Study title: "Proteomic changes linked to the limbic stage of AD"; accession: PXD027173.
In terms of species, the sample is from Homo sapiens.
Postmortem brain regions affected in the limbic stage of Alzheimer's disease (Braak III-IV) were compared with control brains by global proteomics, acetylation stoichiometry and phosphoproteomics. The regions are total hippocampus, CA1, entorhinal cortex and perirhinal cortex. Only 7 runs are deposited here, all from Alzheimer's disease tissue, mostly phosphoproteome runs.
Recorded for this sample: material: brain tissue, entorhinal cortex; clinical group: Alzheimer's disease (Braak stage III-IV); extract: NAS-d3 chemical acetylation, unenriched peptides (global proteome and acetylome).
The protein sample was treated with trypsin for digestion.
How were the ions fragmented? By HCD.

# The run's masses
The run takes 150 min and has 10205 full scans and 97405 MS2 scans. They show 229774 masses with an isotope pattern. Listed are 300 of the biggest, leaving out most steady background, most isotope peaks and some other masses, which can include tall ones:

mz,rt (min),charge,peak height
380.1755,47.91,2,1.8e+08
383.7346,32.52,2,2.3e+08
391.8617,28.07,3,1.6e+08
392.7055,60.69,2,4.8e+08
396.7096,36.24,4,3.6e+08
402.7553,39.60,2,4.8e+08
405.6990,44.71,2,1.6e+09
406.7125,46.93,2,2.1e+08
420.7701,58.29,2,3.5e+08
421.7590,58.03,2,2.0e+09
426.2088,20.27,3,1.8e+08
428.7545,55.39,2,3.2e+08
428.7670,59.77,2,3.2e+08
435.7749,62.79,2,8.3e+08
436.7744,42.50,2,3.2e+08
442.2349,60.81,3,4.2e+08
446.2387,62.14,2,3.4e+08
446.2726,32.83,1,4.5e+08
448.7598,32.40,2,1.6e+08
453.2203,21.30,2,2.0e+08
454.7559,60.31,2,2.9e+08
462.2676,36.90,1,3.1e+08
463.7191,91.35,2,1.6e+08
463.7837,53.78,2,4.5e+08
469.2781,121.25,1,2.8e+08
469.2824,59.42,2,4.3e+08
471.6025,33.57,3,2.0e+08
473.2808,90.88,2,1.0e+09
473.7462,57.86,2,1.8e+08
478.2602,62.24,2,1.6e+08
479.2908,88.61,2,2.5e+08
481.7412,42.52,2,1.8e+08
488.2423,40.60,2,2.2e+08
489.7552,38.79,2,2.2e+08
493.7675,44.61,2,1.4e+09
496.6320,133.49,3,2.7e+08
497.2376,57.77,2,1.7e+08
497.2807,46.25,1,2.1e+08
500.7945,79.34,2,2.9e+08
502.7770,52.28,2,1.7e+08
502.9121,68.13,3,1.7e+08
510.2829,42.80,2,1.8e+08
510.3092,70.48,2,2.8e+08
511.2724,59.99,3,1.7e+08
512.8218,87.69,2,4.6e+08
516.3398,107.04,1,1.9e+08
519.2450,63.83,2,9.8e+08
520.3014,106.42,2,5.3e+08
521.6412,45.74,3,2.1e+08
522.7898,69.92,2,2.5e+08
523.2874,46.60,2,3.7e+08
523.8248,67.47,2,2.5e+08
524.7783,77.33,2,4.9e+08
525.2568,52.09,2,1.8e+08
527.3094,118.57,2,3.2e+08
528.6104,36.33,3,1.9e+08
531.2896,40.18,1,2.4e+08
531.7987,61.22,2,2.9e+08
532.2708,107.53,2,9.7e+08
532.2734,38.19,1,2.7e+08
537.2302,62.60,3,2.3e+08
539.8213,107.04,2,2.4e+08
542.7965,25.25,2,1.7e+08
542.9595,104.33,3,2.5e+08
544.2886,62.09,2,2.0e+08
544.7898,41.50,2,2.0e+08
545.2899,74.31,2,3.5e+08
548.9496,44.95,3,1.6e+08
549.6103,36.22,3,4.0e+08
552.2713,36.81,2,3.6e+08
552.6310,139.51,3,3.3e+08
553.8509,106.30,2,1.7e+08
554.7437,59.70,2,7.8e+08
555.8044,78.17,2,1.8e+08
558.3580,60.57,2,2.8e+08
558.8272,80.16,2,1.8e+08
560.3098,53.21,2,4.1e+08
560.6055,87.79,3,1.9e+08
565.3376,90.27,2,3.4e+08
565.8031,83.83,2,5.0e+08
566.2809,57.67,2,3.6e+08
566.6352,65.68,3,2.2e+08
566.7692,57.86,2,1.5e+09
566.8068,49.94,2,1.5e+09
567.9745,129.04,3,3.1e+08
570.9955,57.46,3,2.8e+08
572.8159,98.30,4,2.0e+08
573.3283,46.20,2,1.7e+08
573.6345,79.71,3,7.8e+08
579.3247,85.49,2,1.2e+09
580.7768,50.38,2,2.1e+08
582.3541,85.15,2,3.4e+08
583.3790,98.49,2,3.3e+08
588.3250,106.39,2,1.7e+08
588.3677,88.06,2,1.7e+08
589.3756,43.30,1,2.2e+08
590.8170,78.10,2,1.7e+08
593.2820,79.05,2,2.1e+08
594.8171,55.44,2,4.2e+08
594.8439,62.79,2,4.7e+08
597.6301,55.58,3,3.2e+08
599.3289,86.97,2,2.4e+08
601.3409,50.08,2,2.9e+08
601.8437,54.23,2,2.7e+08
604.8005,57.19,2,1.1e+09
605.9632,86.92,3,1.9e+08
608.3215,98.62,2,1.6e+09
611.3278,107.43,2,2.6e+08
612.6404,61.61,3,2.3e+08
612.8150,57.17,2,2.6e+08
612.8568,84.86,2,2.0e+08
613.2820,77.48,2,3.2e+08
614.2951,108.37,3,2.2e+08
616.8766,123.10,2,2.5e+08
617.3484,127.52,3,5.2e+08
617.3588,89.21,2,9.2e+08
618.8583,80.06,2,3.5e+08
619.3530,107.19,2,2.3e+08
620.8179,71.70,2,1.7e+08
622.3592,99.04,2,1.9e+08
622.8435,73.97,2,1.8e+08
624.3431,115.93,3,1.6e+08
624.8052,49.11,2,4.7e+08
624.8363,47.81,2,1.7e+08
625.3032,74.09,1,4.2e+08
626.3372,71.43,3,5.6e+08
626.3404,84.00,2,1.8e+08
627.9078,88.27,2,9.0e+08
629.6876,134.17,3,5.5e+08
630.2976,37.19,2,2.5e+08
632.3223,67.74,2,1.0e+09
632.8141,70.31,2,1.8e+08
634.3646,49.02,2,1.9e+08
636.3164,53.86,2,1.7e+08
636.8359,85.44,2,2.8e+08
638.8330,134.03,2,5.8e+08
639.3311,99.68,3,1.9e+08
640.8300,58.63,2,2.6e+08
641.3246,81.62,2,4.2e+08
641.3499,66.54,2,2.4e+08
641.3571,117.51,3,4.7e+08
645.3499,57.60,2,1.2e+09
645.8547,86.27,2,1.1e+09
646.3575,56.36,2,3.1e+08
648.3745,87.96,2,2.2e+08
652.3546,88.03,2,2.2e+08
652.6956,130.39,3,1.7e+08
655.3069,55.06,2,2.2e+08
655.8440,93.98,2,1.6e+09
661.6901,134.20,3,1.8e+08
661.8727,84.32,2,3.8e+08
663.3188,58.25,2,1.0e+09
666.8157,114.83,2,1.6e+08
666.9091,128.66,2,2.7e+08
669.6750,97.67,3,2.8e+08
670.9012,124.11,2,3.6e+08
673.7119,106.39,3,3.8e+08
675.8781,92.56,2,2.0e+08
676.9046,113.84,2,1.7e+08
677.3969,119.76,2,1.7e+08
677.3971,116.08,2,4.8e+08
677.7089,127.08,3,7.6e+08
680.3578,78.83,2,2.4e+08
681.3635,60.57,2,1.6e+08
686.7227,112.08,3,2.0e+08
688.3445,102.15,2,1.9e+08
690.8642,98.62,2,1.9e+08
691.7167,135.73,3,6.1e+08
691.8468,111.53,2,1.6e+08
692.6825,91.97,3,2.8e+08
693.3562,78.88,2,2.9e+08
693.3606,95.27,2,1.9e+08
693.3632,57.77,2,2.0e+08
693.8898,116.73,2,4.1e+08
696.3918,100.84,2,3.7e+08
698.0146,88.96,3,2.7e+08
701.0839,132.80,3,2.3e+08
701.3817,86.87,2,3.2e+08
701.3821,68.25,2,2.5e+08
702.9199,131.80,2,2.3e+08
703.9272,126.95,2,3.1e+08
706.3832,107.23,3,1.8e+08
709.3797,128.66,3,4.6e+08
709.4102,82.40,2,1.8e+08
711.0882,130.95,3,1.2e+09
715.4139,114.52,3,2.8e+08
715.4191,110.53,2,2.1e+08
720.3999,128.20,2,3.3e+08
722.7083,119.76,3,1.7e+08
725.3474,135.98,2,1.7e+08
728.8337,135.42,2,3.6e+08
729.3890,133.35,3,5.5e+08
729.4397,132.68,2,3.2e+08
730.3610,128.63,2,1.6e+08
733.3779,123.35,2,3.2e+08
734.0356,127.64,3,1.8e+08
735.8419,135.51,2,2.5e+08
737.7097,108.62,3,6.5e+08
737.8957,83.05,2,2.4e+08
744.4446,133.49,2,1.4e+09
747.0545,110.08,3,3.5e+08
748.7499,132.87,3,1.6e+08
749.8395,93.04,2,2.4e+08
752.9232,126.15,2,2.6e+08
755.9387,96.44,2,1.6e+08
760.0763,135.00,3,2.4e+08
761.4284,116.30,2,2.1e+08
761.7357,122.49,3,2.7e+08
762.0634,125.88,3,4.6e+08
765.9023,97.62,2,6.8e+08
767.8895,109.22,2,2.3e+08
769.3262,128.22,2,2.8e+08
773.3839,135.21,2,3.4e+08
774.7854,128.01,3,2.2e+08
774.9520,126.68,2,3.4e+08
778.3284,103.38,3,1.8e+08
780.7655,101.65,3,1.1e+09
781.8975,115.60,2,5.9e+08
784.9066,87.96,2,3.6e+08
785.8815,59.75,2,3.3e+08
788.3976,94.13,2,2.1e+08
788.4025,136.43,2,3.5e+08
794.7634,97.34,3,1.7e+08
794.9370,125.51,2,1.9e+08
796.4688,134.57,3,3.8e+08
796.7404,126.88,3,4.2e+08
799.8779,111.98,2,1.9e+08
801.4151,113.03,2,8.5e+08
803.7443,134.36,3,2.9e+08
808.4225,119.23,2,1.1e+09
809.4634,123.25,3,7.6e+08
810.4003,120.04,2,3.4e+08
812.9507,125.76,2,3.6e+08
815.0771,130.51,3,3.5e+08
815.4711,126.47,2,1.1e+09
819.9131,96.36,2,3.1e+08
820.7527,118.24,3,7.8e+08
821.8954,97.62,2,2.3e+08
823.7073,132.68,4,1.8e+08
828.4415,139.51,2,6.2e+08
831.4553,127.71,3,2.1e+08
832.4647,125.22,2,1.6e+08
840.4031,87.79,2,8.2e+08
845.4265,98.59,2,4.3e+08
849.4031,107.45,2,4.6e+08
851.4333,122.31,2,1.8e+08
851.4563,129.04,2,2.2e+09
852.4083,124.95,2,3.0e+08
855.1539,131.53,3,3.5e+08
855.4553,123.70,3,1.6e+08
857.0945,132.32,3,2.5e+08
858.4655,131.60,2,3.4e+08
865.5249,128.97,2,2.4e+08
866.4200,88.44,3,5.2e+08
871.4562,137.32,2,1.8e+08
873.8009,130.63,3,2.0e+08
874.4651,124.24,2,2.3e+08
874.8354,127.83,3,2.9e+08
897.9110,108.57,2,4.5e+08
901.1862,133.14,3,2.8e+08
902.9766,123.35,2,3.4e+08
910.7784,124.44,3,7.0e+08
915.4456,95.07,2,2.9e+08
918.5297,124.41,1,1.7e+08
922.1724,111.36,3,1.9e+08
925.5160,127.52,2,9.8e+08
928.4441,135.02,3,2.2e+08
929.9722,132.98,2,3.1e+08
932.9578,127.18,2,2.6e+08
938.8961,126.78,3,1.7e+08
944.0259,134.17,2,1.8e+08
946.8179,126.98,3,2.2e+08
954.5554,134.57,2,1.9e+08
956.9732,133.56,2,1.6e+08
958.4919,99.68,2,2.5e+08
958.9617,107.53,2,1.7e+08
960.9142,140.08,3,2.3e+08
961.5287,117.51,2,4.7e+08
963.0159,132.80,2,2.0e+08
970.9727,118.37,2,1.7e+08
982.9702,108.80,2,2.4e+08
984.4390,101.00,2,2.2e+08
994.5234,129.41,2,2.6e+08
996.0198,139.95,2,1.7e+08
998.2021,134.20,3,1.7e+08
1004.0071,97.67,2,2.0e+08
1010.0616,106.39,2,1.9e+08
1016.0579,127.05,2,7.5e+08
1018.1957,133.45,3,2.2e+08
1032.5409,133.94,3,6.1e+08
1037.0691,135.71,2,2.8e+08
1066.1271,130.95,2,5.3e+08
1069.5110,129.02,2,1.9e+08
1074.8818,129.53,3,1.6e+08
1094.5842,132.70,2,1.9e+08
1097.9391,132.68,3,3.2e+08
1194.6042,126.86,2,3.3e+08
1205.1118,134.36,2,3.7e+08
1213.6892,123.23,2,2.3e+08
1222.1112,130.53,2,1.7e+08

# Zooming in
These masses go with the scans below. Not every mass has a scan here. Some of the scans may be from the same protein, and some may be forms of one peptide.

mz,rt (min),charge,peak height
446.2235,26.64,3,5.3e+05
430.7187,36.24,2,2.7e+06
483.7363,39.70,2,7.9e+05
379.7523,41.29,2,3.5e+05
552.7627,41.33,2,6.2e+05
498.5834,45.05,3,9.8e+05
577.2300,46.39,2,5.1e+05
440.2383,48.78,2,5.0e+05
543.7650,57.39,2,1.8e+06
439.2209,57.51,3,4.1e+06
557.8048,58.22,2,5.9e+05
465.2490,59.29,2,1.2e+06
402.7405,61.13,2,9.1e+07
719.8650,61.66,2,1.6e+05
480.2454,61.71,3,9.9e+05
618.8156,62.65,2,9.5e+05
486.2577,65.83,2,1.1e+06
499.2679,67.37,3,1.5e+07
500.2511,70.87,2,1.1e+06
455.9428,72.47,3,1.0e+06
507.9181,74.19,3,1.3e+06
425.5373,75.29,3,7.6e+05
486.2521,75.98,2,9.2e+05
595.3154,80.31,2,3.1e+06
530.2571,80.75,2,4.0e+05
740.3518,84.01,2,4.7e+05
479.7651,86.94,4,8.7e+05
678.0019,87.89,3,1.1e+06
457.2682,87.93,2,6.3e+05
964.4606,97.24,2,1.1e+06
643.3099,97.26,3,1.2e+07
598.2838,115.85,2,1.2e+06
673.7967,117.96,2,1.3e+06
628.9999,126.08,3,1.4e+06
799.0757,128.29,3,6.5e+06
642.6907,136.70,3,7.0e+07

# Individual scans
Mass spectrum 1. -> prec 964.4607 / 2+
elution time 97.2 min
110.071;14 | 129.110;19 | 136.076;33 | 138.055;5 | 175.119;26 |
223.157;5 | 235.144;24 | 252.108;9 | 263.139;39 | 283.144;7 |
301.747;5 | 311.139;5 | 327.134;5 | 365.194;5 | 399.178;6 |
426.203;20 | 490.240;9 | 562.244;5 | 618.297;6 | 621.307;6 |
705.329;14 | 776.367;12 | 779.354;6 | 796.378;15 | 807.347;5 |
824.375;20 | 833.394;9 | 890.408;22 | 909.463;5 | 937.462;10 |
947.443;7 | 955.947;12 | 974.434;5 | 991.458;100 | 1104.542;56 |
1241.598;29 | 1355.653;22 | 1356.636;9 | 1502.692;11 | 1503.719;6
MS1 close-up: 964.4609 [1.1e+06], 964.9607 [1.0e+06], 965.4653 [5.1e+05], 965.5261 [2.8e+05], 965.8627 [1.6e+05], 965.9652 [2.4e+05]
Identified fragments:
mz,ion
175.119,y1 +R
490.240,y3 +WE
618.297,y4 +Q
705.329,y5 +S
776.367,y6 +A
890.408,y7 +N
991.458,y8 +T
1104.542,y9 +I
1241.598,y10 +H
621.307,y10++
1355.653,y11 +N
1502.692,y12 +F
833.394,y13++ +Y
263.139,b2 +VY
426.203,b3 +Y
824.375,b6 +FNH
937.462,b7 +I
974.434,y8-NH3
807.347,b6-NH3
235.144,a2
796.378,a6
909.463,a7
955.947,precursor-NH3++
252.108,internal NH
283.144,internal YF-CO
311.139,internal YF
327.134,internal YY
365.194,internal NHI
399.178,internal FNH
562.244,internal YFNH
110.071,immonium H
136.076,immonium Y
Proposed peptide: VYYFNHITNASQWER (0.99)

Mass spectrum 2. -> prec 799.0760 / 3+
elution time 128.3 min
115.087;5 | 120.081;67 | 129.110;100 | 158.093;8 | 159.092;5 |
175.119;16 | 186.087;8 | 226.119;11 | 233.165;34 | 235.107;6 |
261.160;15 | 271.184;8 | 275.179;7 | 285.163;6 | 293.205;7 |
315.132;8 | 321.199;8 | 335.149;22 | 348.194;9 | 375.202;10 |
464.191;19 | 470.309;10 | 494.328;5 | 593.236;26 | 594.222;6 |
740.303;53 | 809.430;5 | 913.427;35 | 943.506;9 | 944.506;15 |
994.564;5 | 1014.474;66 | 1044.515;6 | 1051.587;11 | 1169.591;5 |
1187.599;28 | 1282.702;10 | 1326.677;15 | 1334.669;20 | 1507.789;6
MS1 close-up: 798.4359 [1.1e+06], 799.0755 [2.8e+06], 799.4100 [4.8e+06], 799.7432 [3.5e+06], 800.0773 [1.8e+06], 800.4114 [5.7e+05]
Identified fragments: nothing assigned
Proposed peptide: unassigned

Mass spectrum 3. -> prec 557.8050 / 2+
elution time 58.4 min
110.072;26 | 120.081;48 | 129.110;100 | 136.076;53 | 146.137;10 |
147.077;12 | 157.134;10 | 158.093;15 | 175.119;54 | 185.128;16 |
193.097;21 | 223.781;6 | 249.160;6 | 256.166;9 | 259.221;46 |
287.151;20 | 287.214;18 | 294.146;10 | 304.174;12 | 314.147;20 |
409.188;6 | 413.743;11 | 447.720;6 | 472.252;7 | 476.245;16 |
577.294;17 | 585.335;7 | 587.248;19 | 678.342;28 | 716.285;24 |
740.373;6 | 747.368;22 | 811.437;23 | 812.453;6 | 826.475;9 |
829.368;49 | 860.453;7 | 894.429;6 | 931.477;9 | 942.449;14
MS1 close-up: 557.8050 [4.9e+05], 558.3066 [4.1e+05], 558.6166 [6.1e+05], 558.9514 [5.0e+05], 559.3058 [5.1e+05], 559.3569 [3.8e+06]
Identified fragments:
mz,ion
175.119,y1 +R
472.252,y4 +PAE
585.335,y5 +L
304.174,b2 +FR
811.437,b7
158.093,y1-NH3
287.151,b2-NH3
120.081,immonium F
Proposed peptide: FRPELPAER (0.99)

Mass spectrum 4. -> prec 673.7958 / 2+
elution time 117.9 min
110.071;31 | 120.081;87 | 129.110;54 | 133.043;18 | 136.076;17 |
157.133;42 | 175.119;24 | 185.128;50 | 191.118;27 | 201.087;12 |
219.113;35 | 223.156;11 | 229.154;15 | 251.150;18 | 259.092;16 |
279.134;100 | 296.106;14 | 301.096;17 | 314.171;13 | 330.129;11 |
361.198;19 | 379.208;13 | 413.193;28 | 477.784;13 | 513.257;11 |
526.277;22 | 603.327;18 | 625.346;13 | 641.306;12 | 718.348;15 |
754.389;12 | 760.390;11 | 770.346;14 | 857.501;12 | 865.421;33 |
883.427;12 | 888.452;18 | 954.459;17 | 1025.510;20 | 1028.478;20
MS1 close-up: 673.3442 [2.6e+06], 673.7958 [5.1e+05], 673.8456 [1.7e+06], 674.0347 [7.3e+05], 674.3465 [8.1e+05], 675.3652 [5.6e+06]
Identified fragments:
mz,ion
175.119,y1 +R
361.198,y2 +W
603.327,y4 +IE
718.348,y5 +D
865.421,y6 +F
1028.478,y7 +Y
301.096,b3-H2O
120.081,immonium F
133.043,immonium C(cam)
136.076,immonium Y
Proposed peptide: ASC(cam)YFDIEWR (0.99)

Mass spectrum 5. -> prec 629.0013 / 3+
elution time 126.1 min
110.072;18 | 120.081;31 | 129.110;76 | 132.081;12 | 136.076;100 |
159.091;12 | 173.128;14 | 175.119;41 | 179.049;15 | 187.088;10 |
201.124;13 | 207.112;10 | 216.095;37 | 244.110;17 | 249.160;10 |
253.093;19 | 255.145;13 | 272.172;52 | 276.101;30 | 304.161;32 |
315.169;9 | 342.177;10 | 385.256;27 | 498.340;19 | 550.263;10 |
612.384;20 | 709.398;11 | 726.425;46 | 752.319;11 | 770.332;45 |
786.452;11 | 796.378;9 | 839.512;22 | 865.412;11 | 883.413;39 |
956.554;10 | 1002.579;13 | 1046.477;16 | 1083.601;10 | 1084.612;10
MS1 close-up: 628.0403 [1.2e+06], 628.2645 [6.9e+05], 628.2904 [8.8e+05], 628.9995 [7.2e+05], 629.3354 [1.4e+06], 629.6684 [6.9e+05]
Identified fragments:
mz,ion
175.119,y1 +R
272.172,y2 +P
385.256,y3 +I
498.340,y4 +I
612.384,y5 +N
726.425,y6 +N
839.512,y7 +L
1002.579,y8 +Y
253.093,b2 +DH
770.332,b7
883.413,b8 +I
1046.477,b9 +Y
255.145,y2-NH3
709.398,y6-NH3
550.263,b5-H2O
752.319,b7-H2O
865.412,b8-H2O
173.128,internal LS-CO
201.124,internal LS
342.177,internal LNN
110.072,immonium H
136.076,immonium Y
Proposed peptide: DHTTLSDIYLNNIIPR (0.99)

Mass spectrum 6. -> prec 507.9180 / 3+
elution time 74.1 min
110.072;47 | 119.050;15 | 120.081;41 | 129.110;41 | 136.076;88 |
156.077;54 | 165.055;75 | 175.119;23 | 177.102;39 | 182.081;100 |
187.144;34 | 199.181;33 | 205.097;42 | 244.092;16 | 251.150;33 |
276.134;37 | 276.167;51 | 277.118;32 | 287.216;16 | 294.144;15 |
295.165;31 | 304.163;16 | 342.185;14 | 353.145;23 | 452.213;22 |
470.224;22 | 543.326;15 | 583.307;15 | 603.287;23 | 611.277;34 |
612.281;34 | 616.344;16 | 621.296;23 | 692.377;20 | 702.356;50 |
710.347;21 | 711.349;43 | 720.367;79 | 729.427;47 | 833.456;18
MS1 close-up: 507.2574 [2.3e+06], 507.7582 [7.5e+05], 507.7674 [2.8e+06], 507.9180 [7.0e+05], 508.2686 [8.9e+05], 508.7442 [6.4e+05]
Identified fragments:
mz,ion
156.077,y1 +H
470.224,y13+++
199.181,a2
110.072,immonium H
Proposed peptide: ILAGDVETHAEMVH (0.40)

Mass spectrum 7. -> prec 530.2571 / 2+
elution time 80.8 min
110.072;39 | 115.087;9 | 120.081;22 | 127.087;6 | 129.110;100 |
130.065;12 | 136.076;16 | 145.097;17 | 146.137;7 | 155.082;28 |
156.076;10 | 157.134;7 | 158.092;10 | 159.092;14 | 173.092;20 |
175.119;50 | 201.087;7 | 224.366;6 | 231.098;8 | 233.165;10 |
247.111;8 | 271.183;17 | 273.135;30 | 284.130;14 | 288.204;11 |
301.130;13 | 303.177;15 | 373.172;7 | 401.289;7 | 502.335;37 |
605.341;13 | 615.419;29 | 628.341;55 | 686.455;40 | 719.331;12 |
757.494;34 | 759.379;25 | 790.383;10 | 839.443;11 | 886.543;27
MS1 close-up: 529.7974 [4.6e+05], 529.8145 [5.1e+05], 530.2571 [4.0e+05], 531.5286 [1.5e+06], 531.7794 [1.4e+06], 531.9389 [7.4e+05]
Identified fragments:
mz,ion
175.119,y1 +R
288.204,y2 +I
628.341,y5 +PEN
759.379,y6 +M
301.130,b2 +NW
158.092,y1-NH3
273.135,a2
159.092,immonium W
Proposed peptide: NWMPENIR (0.98)

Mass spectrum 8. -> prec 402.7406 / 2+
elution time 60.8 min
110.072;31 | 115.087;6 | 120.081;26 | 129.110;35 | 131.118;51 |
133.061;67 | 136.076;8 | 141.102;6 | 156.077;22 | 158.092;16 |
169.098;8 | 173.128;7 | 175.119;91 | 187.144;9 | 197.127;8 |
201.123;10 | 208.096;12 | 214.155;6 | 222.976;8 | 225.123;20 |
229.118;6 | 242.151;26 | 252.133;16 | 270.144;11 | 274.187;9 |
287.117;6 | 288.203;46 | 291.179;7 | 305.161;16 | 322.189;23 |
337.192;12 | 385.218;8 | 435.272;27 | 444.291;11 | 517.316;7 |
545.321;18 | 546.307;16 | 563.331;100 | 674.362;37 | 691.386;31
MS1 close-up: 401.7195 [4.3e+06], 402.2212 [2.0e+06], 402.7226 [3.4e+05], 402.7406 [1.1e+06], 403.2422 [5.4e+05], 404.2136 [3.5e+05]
Identified fragments:
mz,ion
175.119,y1 +R
563.331,y5
691.386,y6 +Q
242.151,b2 +LQ
158.092,y1-NH3
546.307,y5-NH3
674.362,y6-NH3
225.123,b2-NH3
214.155,a2
Proposed peptide: LQPPPPR (0.40)

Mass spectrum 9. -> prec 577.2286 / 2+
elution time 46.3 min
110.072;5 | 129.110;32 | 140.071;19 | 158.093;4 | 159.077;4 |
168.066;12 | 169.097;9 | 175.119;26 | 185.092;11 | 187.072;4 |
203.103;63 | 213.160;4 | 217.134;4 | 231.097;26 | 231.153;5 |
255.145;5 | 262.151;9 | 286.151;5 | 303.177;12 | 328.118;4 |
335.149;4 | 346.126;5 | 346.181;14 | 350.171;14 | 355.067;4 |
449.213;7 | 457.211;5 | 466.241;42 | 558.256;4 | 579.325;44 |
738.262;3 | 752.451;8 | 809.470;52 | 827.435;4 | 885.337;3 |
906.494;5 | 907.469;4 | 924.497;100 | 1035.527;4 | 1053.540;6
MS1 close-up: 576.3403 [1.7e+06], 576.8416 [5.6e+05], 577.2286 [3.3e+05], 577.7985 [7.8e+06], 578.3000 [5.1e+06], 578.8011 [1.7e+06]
Identified fragments:
mz,ion
175.119,y1 +R
335.149,y2 +C(cam)
738.262,y5 +QC(cam)D
885.337,y6 +F
158.093,y1-NH3
Proposed peptide: GNPFQC(cam)DC(cam)R (0.90)

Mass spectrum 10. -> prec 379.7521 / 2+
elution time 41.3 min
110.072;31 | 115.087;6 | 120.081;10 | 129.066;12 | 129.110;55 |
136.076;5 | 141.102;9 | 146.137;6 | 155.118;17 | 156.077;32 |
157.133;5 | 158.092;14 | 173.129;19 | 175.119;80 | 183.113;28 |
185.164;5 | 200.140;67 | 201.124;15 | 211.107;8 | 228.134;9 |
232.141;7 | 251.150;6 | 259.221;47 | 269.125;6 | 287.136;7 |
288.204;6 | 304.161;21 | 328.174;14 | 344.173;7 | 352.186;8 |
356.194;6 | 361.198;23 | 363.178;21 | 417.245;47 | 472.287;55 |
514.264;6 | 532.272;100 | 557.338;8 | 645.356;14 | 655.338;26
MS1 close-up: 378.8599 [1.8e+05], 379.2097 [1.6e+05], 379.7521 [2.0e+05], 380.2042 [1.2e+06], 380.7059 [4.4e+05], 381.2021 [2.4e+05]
Identified fragments: nothing assigned
Proposed peptide: not identified

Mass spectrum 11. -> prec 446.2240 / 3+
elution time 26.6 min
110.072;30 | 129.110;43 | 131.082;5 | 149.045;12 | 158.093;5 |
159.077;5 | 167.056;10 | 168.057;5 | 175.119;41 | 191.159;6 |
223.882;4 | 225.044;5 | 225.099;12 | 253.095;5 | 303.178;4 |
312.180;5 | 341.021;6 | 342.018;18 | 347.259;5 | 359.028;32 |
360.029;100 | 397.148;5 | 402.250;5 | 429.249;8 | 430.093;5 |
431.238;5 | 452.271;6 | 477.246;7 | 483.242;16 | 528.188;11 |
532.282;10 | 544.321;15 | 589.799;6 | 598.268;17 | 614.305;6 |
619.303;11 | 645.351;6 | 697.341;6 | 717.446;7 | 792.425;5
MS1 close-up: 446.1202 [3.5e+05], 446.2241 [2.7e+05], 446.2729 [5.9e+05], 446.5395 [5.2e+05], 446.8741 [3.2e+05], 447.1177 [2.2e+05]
Identified fragments:
mz,ion
175.119,y1 +R
452.271,y8++
532.282,y9++ +C(cam)
589.799,y10++ +D
159.077,b2 +AS
158.093,y1-NH3
645.351,y5-NH3
131.082,a2
110.072,immonium H
Proposed peptide: ASDC(cam)GLAPHRPR (0.90)

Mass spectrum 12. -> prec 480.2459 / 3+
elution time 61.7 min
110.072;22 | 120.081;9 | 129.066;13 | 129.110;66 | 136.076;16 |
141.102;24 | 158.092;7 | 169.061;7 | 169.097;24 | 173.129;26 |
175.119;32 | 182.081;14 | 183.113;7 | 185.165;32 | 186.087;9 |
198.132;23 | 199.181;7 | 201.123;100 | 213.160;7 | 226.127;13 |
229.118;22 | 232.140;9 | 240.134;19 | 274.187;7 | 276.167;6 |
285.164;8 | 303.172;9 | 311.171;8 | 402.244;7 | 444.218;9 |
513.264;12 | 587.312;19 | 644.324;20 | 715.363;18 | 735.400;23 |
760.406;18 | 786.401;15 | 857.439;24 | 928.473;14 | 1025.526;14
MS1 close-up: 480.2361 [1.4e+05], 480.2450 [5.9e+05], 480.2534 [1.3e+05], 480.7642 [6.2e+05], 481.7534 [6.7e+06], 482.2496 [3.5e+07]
Identified fragments:
mz,ion
175.119,y1 +R
644.324,y5
715.363,y6 +A
786.401,y7 +A
857.439,y8 +A
928.473,y9 +A
1025.526,y10 +P
513.264,y10++
229.118,b2 +DL
158.092,y1-NH3
201.123,a2
129.066,internal AG
141.102,internal PA-CO
169.097,internal PA
186.087,internal GQ
240.134,internal PAA
311.171,internal PAAA
110.072,immonium H
120.081,immonium F
Proposed peptide: DLGQPAAAAGHFQR (0.99)

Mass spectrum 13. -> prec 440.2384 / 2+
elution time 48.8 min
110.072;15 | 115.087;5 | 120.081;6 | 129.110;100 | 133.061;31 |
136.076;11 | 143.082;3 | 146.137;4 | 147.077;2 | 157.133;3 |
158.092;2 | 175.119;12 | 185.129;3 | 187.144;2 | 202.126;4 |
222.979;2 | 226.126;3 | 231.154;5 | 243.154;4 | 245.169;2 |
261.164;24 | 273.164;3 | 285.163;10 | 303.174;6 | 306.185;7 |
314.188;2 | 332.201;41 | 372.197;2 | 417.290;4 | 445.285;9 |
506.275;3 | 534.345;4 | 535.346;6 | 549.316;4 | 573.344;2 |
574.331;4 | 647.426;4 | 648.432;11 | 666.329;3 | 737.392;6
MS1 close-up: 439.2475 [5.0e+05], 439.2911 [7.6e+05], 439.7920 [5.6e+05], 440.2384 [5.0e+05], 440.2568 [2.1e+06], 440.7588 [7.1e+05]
Identified fragments:
mz,ion
175.119,y1 +R
549.316,y4 +FNI
737.392,y6 +ST
143.082,b2 +AA
158.092,y1-NH3
115.087,a2
120.081,immonium F
Proposed peptide: AASTFNIR (0.90)

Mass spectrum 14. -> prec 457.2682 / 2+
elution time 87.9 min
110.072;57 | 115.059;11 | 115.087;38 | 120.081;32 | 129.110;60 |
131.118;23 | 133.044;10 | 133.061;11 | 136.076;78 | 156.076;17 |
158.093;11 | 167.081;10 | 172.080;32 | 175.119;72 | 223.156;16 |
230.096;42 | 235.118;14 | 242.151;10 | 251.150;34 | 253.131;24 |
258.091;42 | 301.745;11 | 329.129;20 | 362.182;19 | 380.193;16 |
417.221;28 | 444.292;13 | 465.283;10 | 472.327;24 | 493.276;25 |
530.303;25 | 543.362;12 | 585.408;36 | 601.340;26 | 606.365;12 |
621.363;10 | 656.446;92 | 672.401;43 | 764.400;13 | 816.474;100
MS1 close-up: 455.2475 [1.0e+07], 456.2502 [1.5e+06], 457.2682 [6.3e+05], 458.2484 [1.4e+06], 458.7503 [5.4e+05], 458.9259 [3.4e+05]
Identified fragments:
mz,ion
175.119,y1 +R
472.327,y4 +ALL
585.408,y5 +L
656.446,y6 +A
816.474,y7 +C(cam)
258.091,b2 +PC(cam)
329.129,b3 +A
158.093,y1-NH3
230.096,a2
133.044,immonium C(cam)
Proposed peptide: PC(cam)ALALLR (0.99)

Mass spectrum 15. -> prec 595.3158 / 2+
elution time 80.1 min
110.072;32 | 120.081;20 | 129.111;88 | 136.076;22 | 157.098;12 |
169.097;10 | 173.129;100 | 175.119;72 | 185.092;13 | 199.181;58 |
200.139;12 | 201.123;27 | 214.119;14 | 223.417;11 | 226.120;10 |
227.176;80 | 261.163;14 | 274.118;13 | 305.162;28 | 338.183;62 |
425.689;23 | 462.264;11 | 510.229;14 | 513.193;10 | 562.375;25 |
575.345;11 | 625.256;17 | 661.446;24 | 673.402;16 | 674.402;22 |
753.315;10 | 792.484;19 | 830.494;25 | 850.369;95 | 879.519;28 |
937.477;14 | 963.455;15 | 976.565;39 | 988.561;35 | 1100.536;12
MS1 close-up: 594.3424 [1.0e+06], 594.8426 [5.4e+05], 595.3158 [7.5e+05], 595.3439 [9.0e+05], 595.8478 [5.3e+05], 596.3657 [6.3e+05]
Identified fragments:
mz,ion
175.119,y1 +R
338.183,y2 +Y
510.229,y4 +GD
625.256,y5 +D
753.315,y6 +Q
850.369,y7 +P
425.689,y7++
963.455,y8 +I
227.176,b2 +IL
199.181,a2
226.120,internal PQ
513.193,internal PQDGD
136.076,immonium Y
Proposed peptide: ILIPQDGDYR (0.99)

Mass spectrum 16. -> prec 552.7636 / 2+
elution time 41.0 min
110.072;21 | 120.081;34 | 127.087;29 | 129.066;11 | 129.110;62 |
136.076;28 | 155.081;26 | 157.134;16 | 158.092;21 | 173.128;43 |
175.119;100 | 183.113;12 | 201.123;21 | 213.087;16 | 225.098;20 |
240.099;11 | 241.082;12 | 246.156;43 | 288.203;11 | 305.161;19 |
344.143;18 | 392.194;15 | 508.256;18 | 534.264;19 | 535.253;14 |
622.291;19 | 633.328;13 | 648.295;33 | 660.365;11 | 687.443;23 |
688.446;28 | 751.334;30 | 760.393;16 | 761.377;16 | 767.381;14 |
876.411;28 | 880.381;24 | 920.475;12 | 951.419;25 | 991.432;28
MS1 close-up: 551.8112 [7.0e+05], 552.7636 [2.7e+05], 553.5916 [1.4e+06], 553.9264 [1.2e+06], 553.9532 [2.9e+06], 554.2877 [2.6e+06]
Identified fragments:
mz,ion
175.119,y1 +R
648.295,y5
761.377,y6 +L
876.411,y7 +D
991.432,y8 +D
344.143,b3 +IDD
158.092,y1-NH3
201.123,a2
Proposed peptide: IDDLSEEQR (0.99)

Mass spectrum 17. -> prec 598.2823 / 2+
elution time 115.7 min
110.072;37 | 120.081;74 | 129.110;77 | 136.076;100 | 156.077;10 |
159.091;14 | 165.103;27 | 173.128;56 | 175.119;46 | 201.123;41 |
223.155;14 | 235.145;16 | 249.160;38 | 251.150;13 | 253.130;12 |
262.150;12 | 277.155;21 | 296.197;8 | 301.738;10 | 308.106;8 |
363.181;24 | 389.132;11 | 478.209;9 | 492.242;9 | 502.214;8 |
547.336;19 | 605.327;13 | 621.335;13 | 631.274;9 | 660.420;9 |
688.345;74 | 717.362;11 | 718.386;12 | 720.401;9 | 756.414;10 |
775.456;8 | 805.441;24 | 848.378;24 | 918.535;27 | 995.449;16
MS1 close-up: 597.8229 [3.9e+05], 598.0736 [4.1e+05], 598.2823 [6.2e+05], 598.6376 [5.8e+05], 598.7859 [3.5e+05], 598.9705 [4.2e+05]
Identified fragments:
mz,ion
175.119,y1 +R
363.181,y3 +MG
478.209,y4 +D
688.345,y6 +PL
848.378,y7 +C(cam)
995.449,y8 +F
201.123,b2 +SL
173.128,a2
120.081,immonium F
Proposed peptide: SLFC(cam)PLDMGR (0.99)

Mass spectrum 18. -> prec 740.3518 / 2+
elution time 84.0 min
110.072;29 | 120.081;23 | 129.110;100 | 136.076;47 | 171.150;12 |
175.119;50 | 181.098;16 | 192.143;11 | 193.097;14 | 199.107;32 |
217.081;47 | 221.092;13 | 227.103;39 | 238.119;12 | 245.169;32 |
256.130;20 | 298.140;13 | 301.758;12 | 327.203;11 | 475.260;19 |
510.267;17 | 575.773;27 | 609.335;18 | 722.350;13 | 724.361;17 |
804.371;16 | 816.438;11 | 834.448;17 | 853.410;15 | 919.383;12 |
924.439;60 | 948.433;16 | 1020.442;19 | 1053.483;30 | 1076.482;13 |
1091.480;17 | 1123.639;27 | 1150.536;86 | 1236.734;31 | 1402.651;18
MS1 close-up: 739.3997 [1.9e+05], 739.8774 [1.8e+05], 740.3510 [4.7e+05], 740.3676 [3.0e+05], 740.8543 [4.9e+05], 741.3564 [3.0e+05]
Identified fragments:
mz,ion
175.119,y1 +R
510.267,y4 +YAT
609.335,y5 +V
724.361,y6 +D
853.410,y7 +E
924.439,y8 +A
1053.483,y9 +E
1150.536,y10 +P
575.773,y10++
217.081,b2 +TD
199.107,internal PE-CO
227.103,internal PE
298.140,internal PEA
136.076,immonium Y
Proposed peptide: TDIPEAEDVYATR (0.99)

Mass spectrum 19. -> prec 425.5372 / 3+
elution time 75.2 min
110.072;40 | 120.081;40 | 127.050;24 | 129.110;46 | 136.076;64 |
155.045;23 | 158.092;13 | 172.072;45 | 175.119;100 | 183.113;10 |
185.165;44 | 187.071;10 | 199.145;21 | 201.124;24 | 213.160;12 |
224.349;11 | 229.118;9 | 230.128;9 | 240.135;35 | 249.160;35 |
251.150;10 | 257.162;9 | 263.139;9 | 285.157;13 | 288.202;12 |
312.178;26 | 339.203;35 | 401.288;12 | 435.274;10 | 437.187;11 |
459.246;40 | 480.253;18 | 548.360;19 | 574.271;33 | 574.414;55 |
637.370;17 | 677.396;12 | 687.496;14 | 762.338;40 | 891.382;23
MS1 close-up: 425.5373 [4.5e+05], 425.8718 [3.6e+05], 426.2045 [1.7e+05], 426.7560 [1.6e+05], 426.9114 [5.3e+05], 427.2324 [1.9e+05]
Identified fragments:
mz,ion
175.119,y1 +R
312.178,y2 +H
459.246,y3 +F
230.128,y3++
574.271,y4 +D
762.338,y6 +GM
891.382,y7 +E
172.072,b2 +GN
285.157,b3 +L
158.092,y1-NH3
437.187,y7-H2O++
155.045,b2-NH3
257.162,a3
185.165,internal LV-CO
187.071,internal EG
201.124,internal VE-CO
213.160,internal LV
229.118,internal VE
110.072,immonium H
120.081,immonium F
Proposed peptide: GNLVEGMDFHR (0.99)

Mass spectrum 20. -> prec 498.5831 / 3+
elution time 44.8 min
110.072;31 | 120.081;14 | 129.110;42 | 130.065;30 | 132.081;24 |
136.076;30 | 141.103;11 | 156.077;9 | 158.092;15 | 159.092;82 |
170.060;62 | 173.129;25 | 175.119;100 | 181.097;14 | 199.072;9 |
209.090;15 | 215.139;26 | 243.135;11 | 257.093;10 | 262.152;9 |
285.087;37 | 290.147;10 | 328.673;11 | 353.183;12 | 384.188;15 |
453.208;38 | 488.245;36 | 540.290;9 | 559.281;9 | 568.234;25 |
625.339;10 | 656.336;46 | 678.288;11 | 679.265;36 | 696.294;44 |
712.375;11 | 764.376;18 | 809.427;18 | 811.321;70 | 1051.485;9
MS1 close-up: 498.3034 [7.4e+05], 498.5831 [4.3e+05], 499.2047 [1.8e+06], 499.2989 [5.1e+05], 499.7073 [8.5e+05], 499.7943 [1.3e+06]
Identified fragments:
mz,ion
384.188,y4
540.290,y5 +R
764.376,y7 +SH
1051.485,y10 +SAE
243.135,b2 +LE
215.139,a2
110.072,immonium H
Proposed peptide: LESLSAESHRPPGN (0.65)

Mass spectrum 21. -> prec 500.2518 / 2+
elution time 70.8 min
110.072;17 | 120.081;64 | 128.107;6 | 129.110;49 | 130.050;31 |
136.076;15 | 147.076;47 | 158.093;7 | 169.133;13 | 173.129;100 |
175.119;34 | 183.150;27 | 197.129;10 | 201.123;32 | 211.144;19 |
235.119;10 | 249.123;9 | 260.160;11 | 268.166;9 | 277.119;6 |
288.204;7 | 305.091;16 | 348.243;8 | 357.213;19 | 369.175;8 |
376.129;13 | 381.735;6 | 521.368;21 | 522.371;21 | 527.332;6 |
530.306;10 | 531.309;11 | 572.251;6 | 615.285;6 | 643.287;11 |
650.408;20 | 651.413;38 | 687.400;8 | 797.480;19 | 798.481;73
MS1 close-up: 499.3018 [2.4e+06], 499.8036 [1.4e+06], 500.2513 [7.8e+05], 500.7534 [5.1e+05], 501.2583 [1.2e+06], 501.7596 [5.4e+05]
Identified fragments:
mz,ion
147.076,y1 +Q
260.160,y2 +L
357.213,y3 +P
305.091,b3 +C(cam)SG
376.129,b4 +A
572.251,b6 +PV
643.287,b7 +A
130.050,y1-NH3
Proposed peptide: C(cam)SGAPVAPLQ (0.99)

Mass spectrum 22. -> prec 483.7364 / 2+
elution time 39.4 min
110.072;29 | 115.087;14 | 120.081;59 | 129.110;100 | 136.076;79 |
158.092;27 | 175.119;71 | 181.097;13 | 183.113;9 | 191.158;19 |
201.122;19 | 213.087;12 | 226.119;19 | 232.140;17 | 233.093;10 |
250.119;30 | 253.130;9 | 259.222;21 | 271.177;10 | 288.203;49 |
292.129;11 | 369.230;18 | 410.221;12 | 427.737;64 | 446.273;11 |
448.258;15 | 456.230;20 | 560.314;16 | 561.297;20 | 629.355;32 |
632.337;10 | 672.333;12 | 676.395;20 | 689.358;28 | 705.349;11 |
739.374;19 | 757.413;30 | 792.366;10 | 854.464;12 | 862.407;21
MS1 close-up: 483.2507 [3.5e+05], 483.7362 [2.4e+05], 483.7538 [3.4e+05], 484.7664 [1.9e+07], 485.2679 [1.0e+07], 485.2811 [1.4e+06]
Identified fragments:
mz,ion
175.119,y1 +R
232.140,y2 +G
446.273,y4 +TI
561.297,y5 +D
689.358,y6 +Q
158.092,y1-NH3
672.333,y6-NH3
250.119,a2
136.076,immonium Y
Proposed peptide: NYQDTIGR (0.99)

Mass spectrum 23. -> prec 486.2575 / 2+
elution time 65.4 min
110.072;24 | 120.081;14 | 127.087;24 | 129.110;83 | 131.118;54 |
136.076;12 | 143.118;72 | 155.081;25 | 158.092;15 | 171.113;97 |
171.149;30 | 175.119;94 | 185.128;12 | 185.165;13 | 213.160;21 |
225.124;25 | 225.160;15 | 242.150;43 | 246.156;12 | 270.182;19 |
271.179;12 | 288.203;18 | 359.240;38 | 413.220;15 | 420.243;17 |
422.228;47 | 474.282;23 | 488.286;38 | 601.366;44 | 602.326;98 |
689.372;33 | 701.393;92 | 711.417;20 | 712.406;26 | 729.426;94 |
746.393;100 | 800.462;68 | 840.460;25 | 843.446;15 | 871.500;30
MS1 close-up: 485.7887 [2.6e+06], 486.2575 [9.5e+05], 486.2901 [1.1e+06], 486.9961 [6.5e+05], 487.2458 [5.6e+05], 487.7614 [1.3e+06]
Identified fragments:
mz,ion
175.119,y1 +R
288.203,y2 +L
474.282,y3 +W
689.372,y5 +SQ
746.393,y6 +G
843.446,y7 +P
422.228,y7++
158.092,y1-NH3
271.179,y2-NH3
413.220,y7-H2O++
Proposed peptide: AGPGSQWLR (0.99)

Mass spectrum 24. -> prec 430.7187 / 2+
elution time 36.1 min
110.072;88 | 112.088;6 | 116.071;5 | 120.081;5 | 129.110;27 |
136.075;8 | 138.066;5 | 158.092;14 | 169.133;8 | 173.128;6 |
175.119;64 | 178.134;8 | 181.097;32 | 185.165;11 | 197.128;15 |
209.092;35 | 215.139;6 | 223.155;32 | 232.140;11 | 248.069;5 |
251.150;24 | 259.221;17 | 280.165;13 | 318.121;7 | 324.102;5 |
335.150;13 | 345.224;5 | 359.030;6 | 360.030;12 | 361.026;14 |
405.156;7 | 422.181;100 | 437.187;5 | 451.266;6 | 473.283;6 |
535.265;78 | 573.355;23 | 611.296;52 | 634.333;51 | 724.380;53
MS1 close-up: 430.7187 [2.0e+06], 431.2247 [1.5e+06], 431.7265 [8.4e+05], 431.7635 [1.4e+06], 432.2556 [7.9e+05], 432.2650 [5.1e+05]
Identified fragments:
mz,ion
175.119,y1 +R
335.150,y2 +C(cam)
422.181,y3 +S
535.265,y4 +L
634.333,y5 +V
158.092,y1-NH3
318.121,y2-NH3
405.156,y3-NH3
209.092,b2-H2O
169.133,internal PV-CO
197.128,internal PV
248.069,internal SC(cam)
112.088,immonium R-NH3
Proposed peptide: EPVLSC(cam)R (0.95)

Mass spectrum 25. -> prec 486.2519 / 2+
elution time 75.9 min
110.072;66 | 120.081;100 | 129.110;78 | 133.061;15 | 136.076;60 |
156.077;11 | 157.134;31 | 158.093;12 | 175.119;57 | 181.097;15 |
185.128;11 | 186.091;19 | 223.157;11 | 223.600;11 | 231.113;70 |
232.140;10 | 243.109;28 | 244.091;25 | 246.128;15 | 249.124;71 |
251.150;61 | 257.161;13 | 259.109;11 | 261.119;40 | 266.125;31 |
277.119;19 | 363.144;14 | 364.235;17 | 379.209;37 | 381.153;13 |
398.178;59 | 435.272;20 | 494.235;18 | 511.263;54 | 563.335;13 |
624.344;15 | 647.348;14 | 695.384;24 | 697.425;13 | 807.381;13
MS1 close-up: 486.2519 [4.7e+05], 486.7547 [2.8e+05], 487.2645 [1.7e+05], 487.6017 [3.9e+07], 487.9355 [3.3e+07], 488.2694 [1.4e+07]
Identified fragments:
mz,ion
133.061,y1 +N
261.119,y2 +Q
398.178,y3 +H
511.263,y4 +L
624.344,y5 +I
695.384,y6 +A
277.119,b2 +EF
243.109,y2-H2O
244.091,y2-NH3
381.153,y3-NH3
494.235,y4-NH3
259.109,b2-H2O
249.124,a2
157.134,internal AI-CO
185.128,internal AI
223.157,internal LH-CO
251.150,internal LH
266.125,internal HQ
364.235,internal ILH
379.209,internal LHQ
435.272,internal AILH
110.072,immonium H
120.081,immonium F
Proposed peptide: EFAILHQN (0.99)

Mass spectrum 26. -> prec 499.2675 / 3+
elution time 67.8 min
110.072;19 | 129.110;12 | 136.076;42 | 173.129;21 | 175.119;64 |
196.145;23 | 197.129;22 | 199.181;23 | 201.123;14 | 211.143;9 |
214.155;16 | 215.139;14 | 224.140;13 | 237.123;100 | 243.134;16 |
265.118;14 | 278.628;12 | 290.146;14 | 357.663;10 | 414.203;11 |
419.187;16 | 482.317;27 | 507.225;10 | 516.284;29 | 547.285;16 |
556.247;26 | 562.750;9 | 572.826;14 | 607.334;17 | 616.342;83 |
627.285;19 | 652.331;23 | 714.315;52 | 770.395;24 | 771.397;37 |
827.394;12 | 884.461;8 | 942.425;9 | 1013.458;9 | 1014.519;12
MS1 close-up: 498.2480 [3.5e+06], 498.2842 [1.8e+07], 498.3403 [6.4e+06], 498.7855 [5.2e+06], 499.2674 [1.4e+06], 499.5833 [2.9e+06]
Identified fragments:
mz,ion
175.119,y1 +R
547.285,y5
516.284,y10++
572.826,y11++ +L
616.342,y12++ +S
265.118,b2 +TY
607.334,y12-H2O++
652.331,b13-H2O++
237.123,a2
173.129,internal SL-CO
201.123,internal SL
136.076,immonium Y
Proposed peptide: TYSLGSALRPSTSR (0.90)

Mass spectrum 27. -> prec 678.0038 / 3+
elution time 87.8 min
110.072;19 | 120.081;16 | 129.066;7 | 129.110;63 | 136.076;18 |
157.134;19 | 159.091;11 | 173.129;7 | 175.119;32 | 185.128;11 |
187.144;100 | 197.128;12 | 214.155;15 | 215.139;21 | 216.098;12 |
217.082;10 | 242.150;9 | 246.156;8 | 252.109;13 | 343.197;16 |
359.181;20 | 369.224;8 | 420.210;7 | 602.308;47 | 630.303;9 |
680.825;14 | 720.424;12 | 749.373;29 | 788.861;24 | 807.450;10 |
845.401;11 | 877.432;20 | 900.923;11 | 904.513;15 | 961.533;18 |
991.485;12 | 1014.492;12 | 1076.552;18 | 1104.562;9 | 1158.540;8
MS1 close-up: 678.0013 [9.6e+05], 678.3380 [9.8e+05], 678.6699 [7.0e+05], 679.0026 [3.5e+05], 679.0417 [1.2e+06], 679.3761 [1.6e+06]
Identified fragments:
mz,ion
175.119,y1 +R
602.308,y5
749.373,y6 +F
877.432,y7 +Q
1014.492,y8 +H
1158.540,y10 +GS
630.303,y11++ +T
680.825,y12++ +T
788.861,y14++ +TD
845.401,y15++ +I
215.139,b2 +TL
343.197,b3 +Q
900.923,y16-NH3++
197.128,b2-H2O
187.144,a2
214.155,internal LQ-CO
217.082,internal TD
242.150,internal LQ
110.072,immonium H
120.081,immonium F
Proposed peptide: TLQITDTTGSHQFPAMQR (0.99)

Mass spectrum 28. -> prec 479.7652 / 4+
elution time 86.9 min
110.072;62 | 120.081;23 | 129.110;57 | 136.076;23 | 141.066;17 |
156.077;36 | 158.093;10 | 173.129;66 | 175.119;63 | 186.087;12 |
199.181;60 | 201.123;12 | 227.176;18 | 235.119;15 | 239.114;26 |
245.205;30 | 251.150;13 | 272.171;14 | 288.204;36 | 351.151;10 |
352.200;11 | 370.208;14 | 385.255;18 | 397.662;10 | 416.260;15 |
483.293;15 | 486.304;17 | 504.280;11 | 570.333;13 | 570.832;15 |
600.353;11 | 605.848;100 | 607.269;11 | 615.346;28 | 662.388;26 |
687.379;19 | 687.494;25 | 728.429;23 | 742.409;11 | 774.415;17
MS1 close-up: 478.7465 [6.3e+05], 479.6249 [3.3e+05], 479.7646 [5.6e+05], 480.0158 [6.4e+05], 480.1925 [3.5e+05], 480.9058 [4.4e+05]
Identified fragments:
mz,ion
175.119,y1 +R
272.171,y2 +P
385.255,y3 +L
486.304,y4 +T
615.346,y5 +E
728.429,y6 +L
201.123,b2 +SL
158.093,y1-NH3
173.129,a2
352.200,internal LTH
110.072,immonium H
Proposed peptide: SLTHLSLANNHLETLPR (0.90)

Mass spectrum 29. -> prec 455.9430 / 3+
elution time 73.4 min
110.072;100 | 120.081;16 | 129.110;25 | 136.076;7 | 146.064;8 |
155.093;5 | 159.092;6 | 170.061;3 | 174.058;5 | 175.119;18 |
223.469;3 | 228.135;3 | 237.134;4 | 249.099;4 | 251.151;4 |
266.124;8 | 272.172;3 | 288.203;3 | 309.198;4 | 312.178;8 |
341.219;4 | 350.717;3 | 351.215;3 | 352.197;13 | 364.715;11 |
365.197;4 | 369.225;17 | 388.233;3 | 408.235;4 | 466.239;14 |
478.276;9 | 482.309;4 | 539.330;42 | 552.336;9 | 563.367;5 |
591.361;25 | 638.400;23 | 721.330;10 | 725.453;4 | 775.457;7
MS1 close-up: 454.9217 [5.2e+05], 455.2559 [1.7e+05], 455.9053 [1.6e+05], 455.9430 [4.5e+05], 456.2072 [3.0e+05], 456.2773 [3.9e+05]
Identified fragments:
mz,ion
175.119,y1 +R
272.172,y2 +P
369.225,y3 +P
482.309,y4 +L
539.330,y5 +G
638.400,y6 +V
775.457,y7 +H
388.233,y7++
266.124,b2 +HQ
365.197,b3 +V
478.276,b4 +L
591.361,b5 +L
364.715,b6++ +H
351.215,y3-H2O
352.197,y3-NH3
249.099,b2-NH3
563.367,a5
228.135,internal QV
237.134,internal HV
251.151,internal LH
341.219,internal QVL
110.072,immonium H
Proposed peptide: HQVLLHVGLPPR (0.99)

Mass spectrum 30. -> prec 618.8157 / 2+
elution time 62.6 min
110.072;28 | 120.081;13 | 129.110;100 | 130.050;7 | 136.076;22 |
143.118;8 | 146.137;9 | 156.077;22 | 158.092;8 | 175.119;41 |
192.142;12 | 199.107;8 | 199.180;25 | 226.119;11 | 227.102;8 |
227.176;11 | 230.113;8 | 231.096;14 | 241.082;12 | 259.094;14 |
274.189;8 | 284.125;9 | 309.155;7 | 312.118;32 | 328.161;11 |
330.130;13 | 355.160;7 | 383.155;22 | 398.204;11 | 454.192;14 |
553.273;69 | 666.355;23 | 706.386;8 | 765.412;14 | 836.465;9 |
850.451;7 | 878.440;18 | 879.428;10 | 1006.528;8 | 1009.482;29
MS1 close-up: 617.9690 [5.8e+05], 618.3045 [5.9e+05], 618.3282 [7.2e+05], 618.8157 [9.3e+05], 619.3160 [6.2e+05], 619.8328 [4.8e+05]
Identified fragments:
mz,ion
175.119,y1 +R
259.094,b2 +EE
158.092,y1-NH3
241.082,b2-H2O
231.096,a2
Proposed peptide: EEPGSPLSPAPR (0.25) or TESSGERTTLR (0.10)

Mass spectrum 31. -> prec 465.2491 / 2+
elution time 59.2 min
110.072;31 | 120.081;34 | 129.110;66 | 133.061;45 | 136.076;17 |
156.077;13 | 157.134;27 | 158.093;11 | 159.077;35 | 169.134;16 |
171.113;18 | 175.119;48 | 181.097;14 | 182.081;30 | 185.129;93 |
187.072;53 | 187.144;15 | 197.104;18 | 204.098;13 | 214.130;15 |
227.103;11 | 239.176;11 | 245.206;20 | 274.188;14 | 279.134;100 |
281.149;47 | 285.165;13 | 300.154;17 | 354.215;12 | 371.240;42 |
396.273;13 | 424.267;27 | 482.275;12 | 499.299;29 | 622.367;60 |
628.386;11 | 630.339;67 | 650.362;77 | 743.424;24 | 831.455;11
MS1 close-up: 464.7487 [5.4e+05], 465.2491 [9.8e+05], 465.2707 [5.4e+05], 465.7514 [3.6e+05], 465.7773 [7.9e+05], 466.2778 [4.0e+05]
Identified fragments:
mz,ion
175.119,y1 +R
274.188,y2 +V
371.240,y3 +P
499.299,y4 +Q
630.339,y5 +M
743.424,y6 +L
187.072,b2 +DA
300.154,b3 +L
158.093,y1-NH3
354.215,y3-NH3
482.275,y4-NH3
159.077,a2
Proposed peptide: DALMQPVR (0.99)

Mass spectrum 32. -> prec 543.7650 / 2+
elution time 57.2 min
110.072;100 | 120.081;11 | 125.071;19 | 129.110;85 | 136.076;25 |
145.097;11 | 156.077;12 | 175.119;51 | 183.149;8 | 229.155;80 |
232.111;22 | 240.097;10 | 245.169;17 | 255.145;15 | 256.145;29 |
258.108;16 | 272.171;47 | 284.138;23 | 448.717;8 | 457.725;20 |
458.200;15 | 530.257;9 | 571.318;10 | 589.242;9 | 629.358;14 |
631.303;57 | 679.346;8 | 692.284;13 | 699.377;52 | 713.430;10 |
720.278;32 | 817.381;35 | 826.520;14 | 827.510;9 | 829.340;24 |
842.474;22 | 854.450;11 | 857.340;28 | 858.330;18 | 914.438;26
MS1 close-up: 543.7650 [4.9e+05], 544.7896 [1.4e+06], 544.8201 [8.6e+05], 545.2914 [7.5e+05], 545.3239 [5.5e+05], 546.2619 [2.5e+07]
Identified fragments:
mz,ion
175.119,y1 +R
272.171,y2 +P
530.257,y4 +EE
631.303,y5 +T
817.381,y6 +W
914.438,y7 +P
457.725,y7++
255.145,y2-NH3
448.717,y7-H2O++
145.097,a2
Proposed peptide: ATPWTEEPR (0.99)

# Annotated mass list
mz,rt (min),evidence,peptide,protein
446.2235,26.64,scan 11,ASDC(cam)GLAPHRPR,SH2D5
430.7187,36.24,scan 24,EPVLSC(cam)R,CNTFR
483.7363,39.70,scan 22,NYQDTIGR,VIM
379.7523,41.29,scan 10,no label,-
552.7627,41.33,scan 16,IDDLSEEQR,RTN1
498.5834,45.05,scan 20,LESLSAESHRPPGN (uncertain),"CAP2, if the peptide is right"
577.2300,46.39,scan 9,GNPFQC(cam)DC(cam)R,LGI4
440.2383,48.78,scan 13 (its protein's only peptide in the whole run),AASTFNIR,SEZ6L (rests on one peptide)
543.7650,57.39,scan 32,ATPWTEEPR,CNTFR
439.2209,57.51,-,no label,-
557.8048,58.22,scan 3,FRPELPAER,MAOA
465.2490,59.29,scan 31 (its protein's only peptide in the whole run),DALMQPVR,VPS4B (rests on one peptide)
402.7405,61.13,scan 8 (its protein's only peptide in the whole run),LQPPPPR (only a guess),"MOG (or a close relative), if the peptide is right (rests on one peptide)"
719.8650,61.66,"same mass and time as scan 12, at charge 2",DLGQPAAAAGHFQR,F8A1
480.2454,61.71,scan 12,DLGQPAAAAGHFQR,F8A1
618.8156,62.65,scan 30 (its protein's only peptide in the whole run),EEPGSPLSPAPR (only a guess),"MRFAP1L2, if the peptide is right (rests on one peptide)"
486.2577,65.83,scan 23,AGPGSQWLR,RTN1
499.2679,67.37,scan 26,TYSLGSALRPSTSR,VIM
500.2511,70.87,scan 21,C(cam)SGAPVAPLQ,CAMK2B
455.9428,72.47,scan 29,HQVLLHVGLPPR,CNTFR
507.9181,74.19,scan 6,ILAGDVETHAEMVH (only a guess),"CAP2, if the peptide is right"
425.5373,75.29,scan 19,GNLVEGMDFHR,CAMK2B (or a close relative)
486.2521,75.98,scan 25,EFAILHQN,SNX27
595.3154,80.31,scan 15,ILIPQDGDYR,CAP2
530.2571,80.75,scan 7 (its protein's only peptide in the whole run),NWMPENIR,NRP1 (rests on one peptide)
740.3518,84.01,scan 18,TDIPEAEDVYATR,LGI4
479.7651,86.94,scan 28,SLTHLSLANNHLETLPR,LGI4
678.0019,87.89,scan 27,TLQITDTTGSHQFPAMQR,DIRAS2 (or a close relative)
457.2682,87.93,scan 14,PC(cam)ALALLR,SH2D5
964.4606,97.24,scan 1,VYYFNHITNASQWER,PIN1
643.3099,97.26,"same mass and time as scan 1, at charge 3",VYYFNHITNASQWER,PIN1
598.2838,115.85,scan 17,SLFC(cam)PLDMGR,SH2D5
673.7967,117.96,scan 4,ASC(cam)YFDIEWR,FSCN1
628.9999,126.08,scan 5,DHTTLSDIYLNNIIPR,SRGAP2 (or a close relative)
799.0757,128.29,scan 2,no label,-
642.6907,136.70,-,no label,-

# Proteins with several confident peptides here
- Scans 9, 18 and 28: 3 peptides of Leucine-rich repeat LGI family member 4 (LGI4, Q8N135). These scans cover residues 125-141, 157-165 and 401-413 of its 537 residues.
- Scans 11, 14 and 17: 3 peptides of SH2 domain-containing protein 5 (SH2D5, Q6ZV89). These scans cover residues 11-22, 304-311 and 378-387 of its 423 residues.
- Scans 16 and 23: 2 peptides of Reticulon-1 (RTN1, Q16799). These scans cover residues 15-23 and 264-272 of its 776 residues.
- Scans 19 and 21: 2 peptides of Calcium/calmodulin-dependent protein kinase type II subunit beta (CAMK2B, Q13554). These scans cover residues 574-584 and 657-666 of its 666 residues. 1 of the peptides could also come from a close relative.
- Scans 22 and 26: 2 peptides of Vimentin (VIM, P08670). These scans cover residues 37-50 and 357-364 of its 466 residues.
- Scans 24, 29 and 32: 3 peptides of Ciliary neurotrophic factor receptor subunit alpha (CNTFR, P26992). These scans cover residues 99-117 and 299-307 of its 372 residues.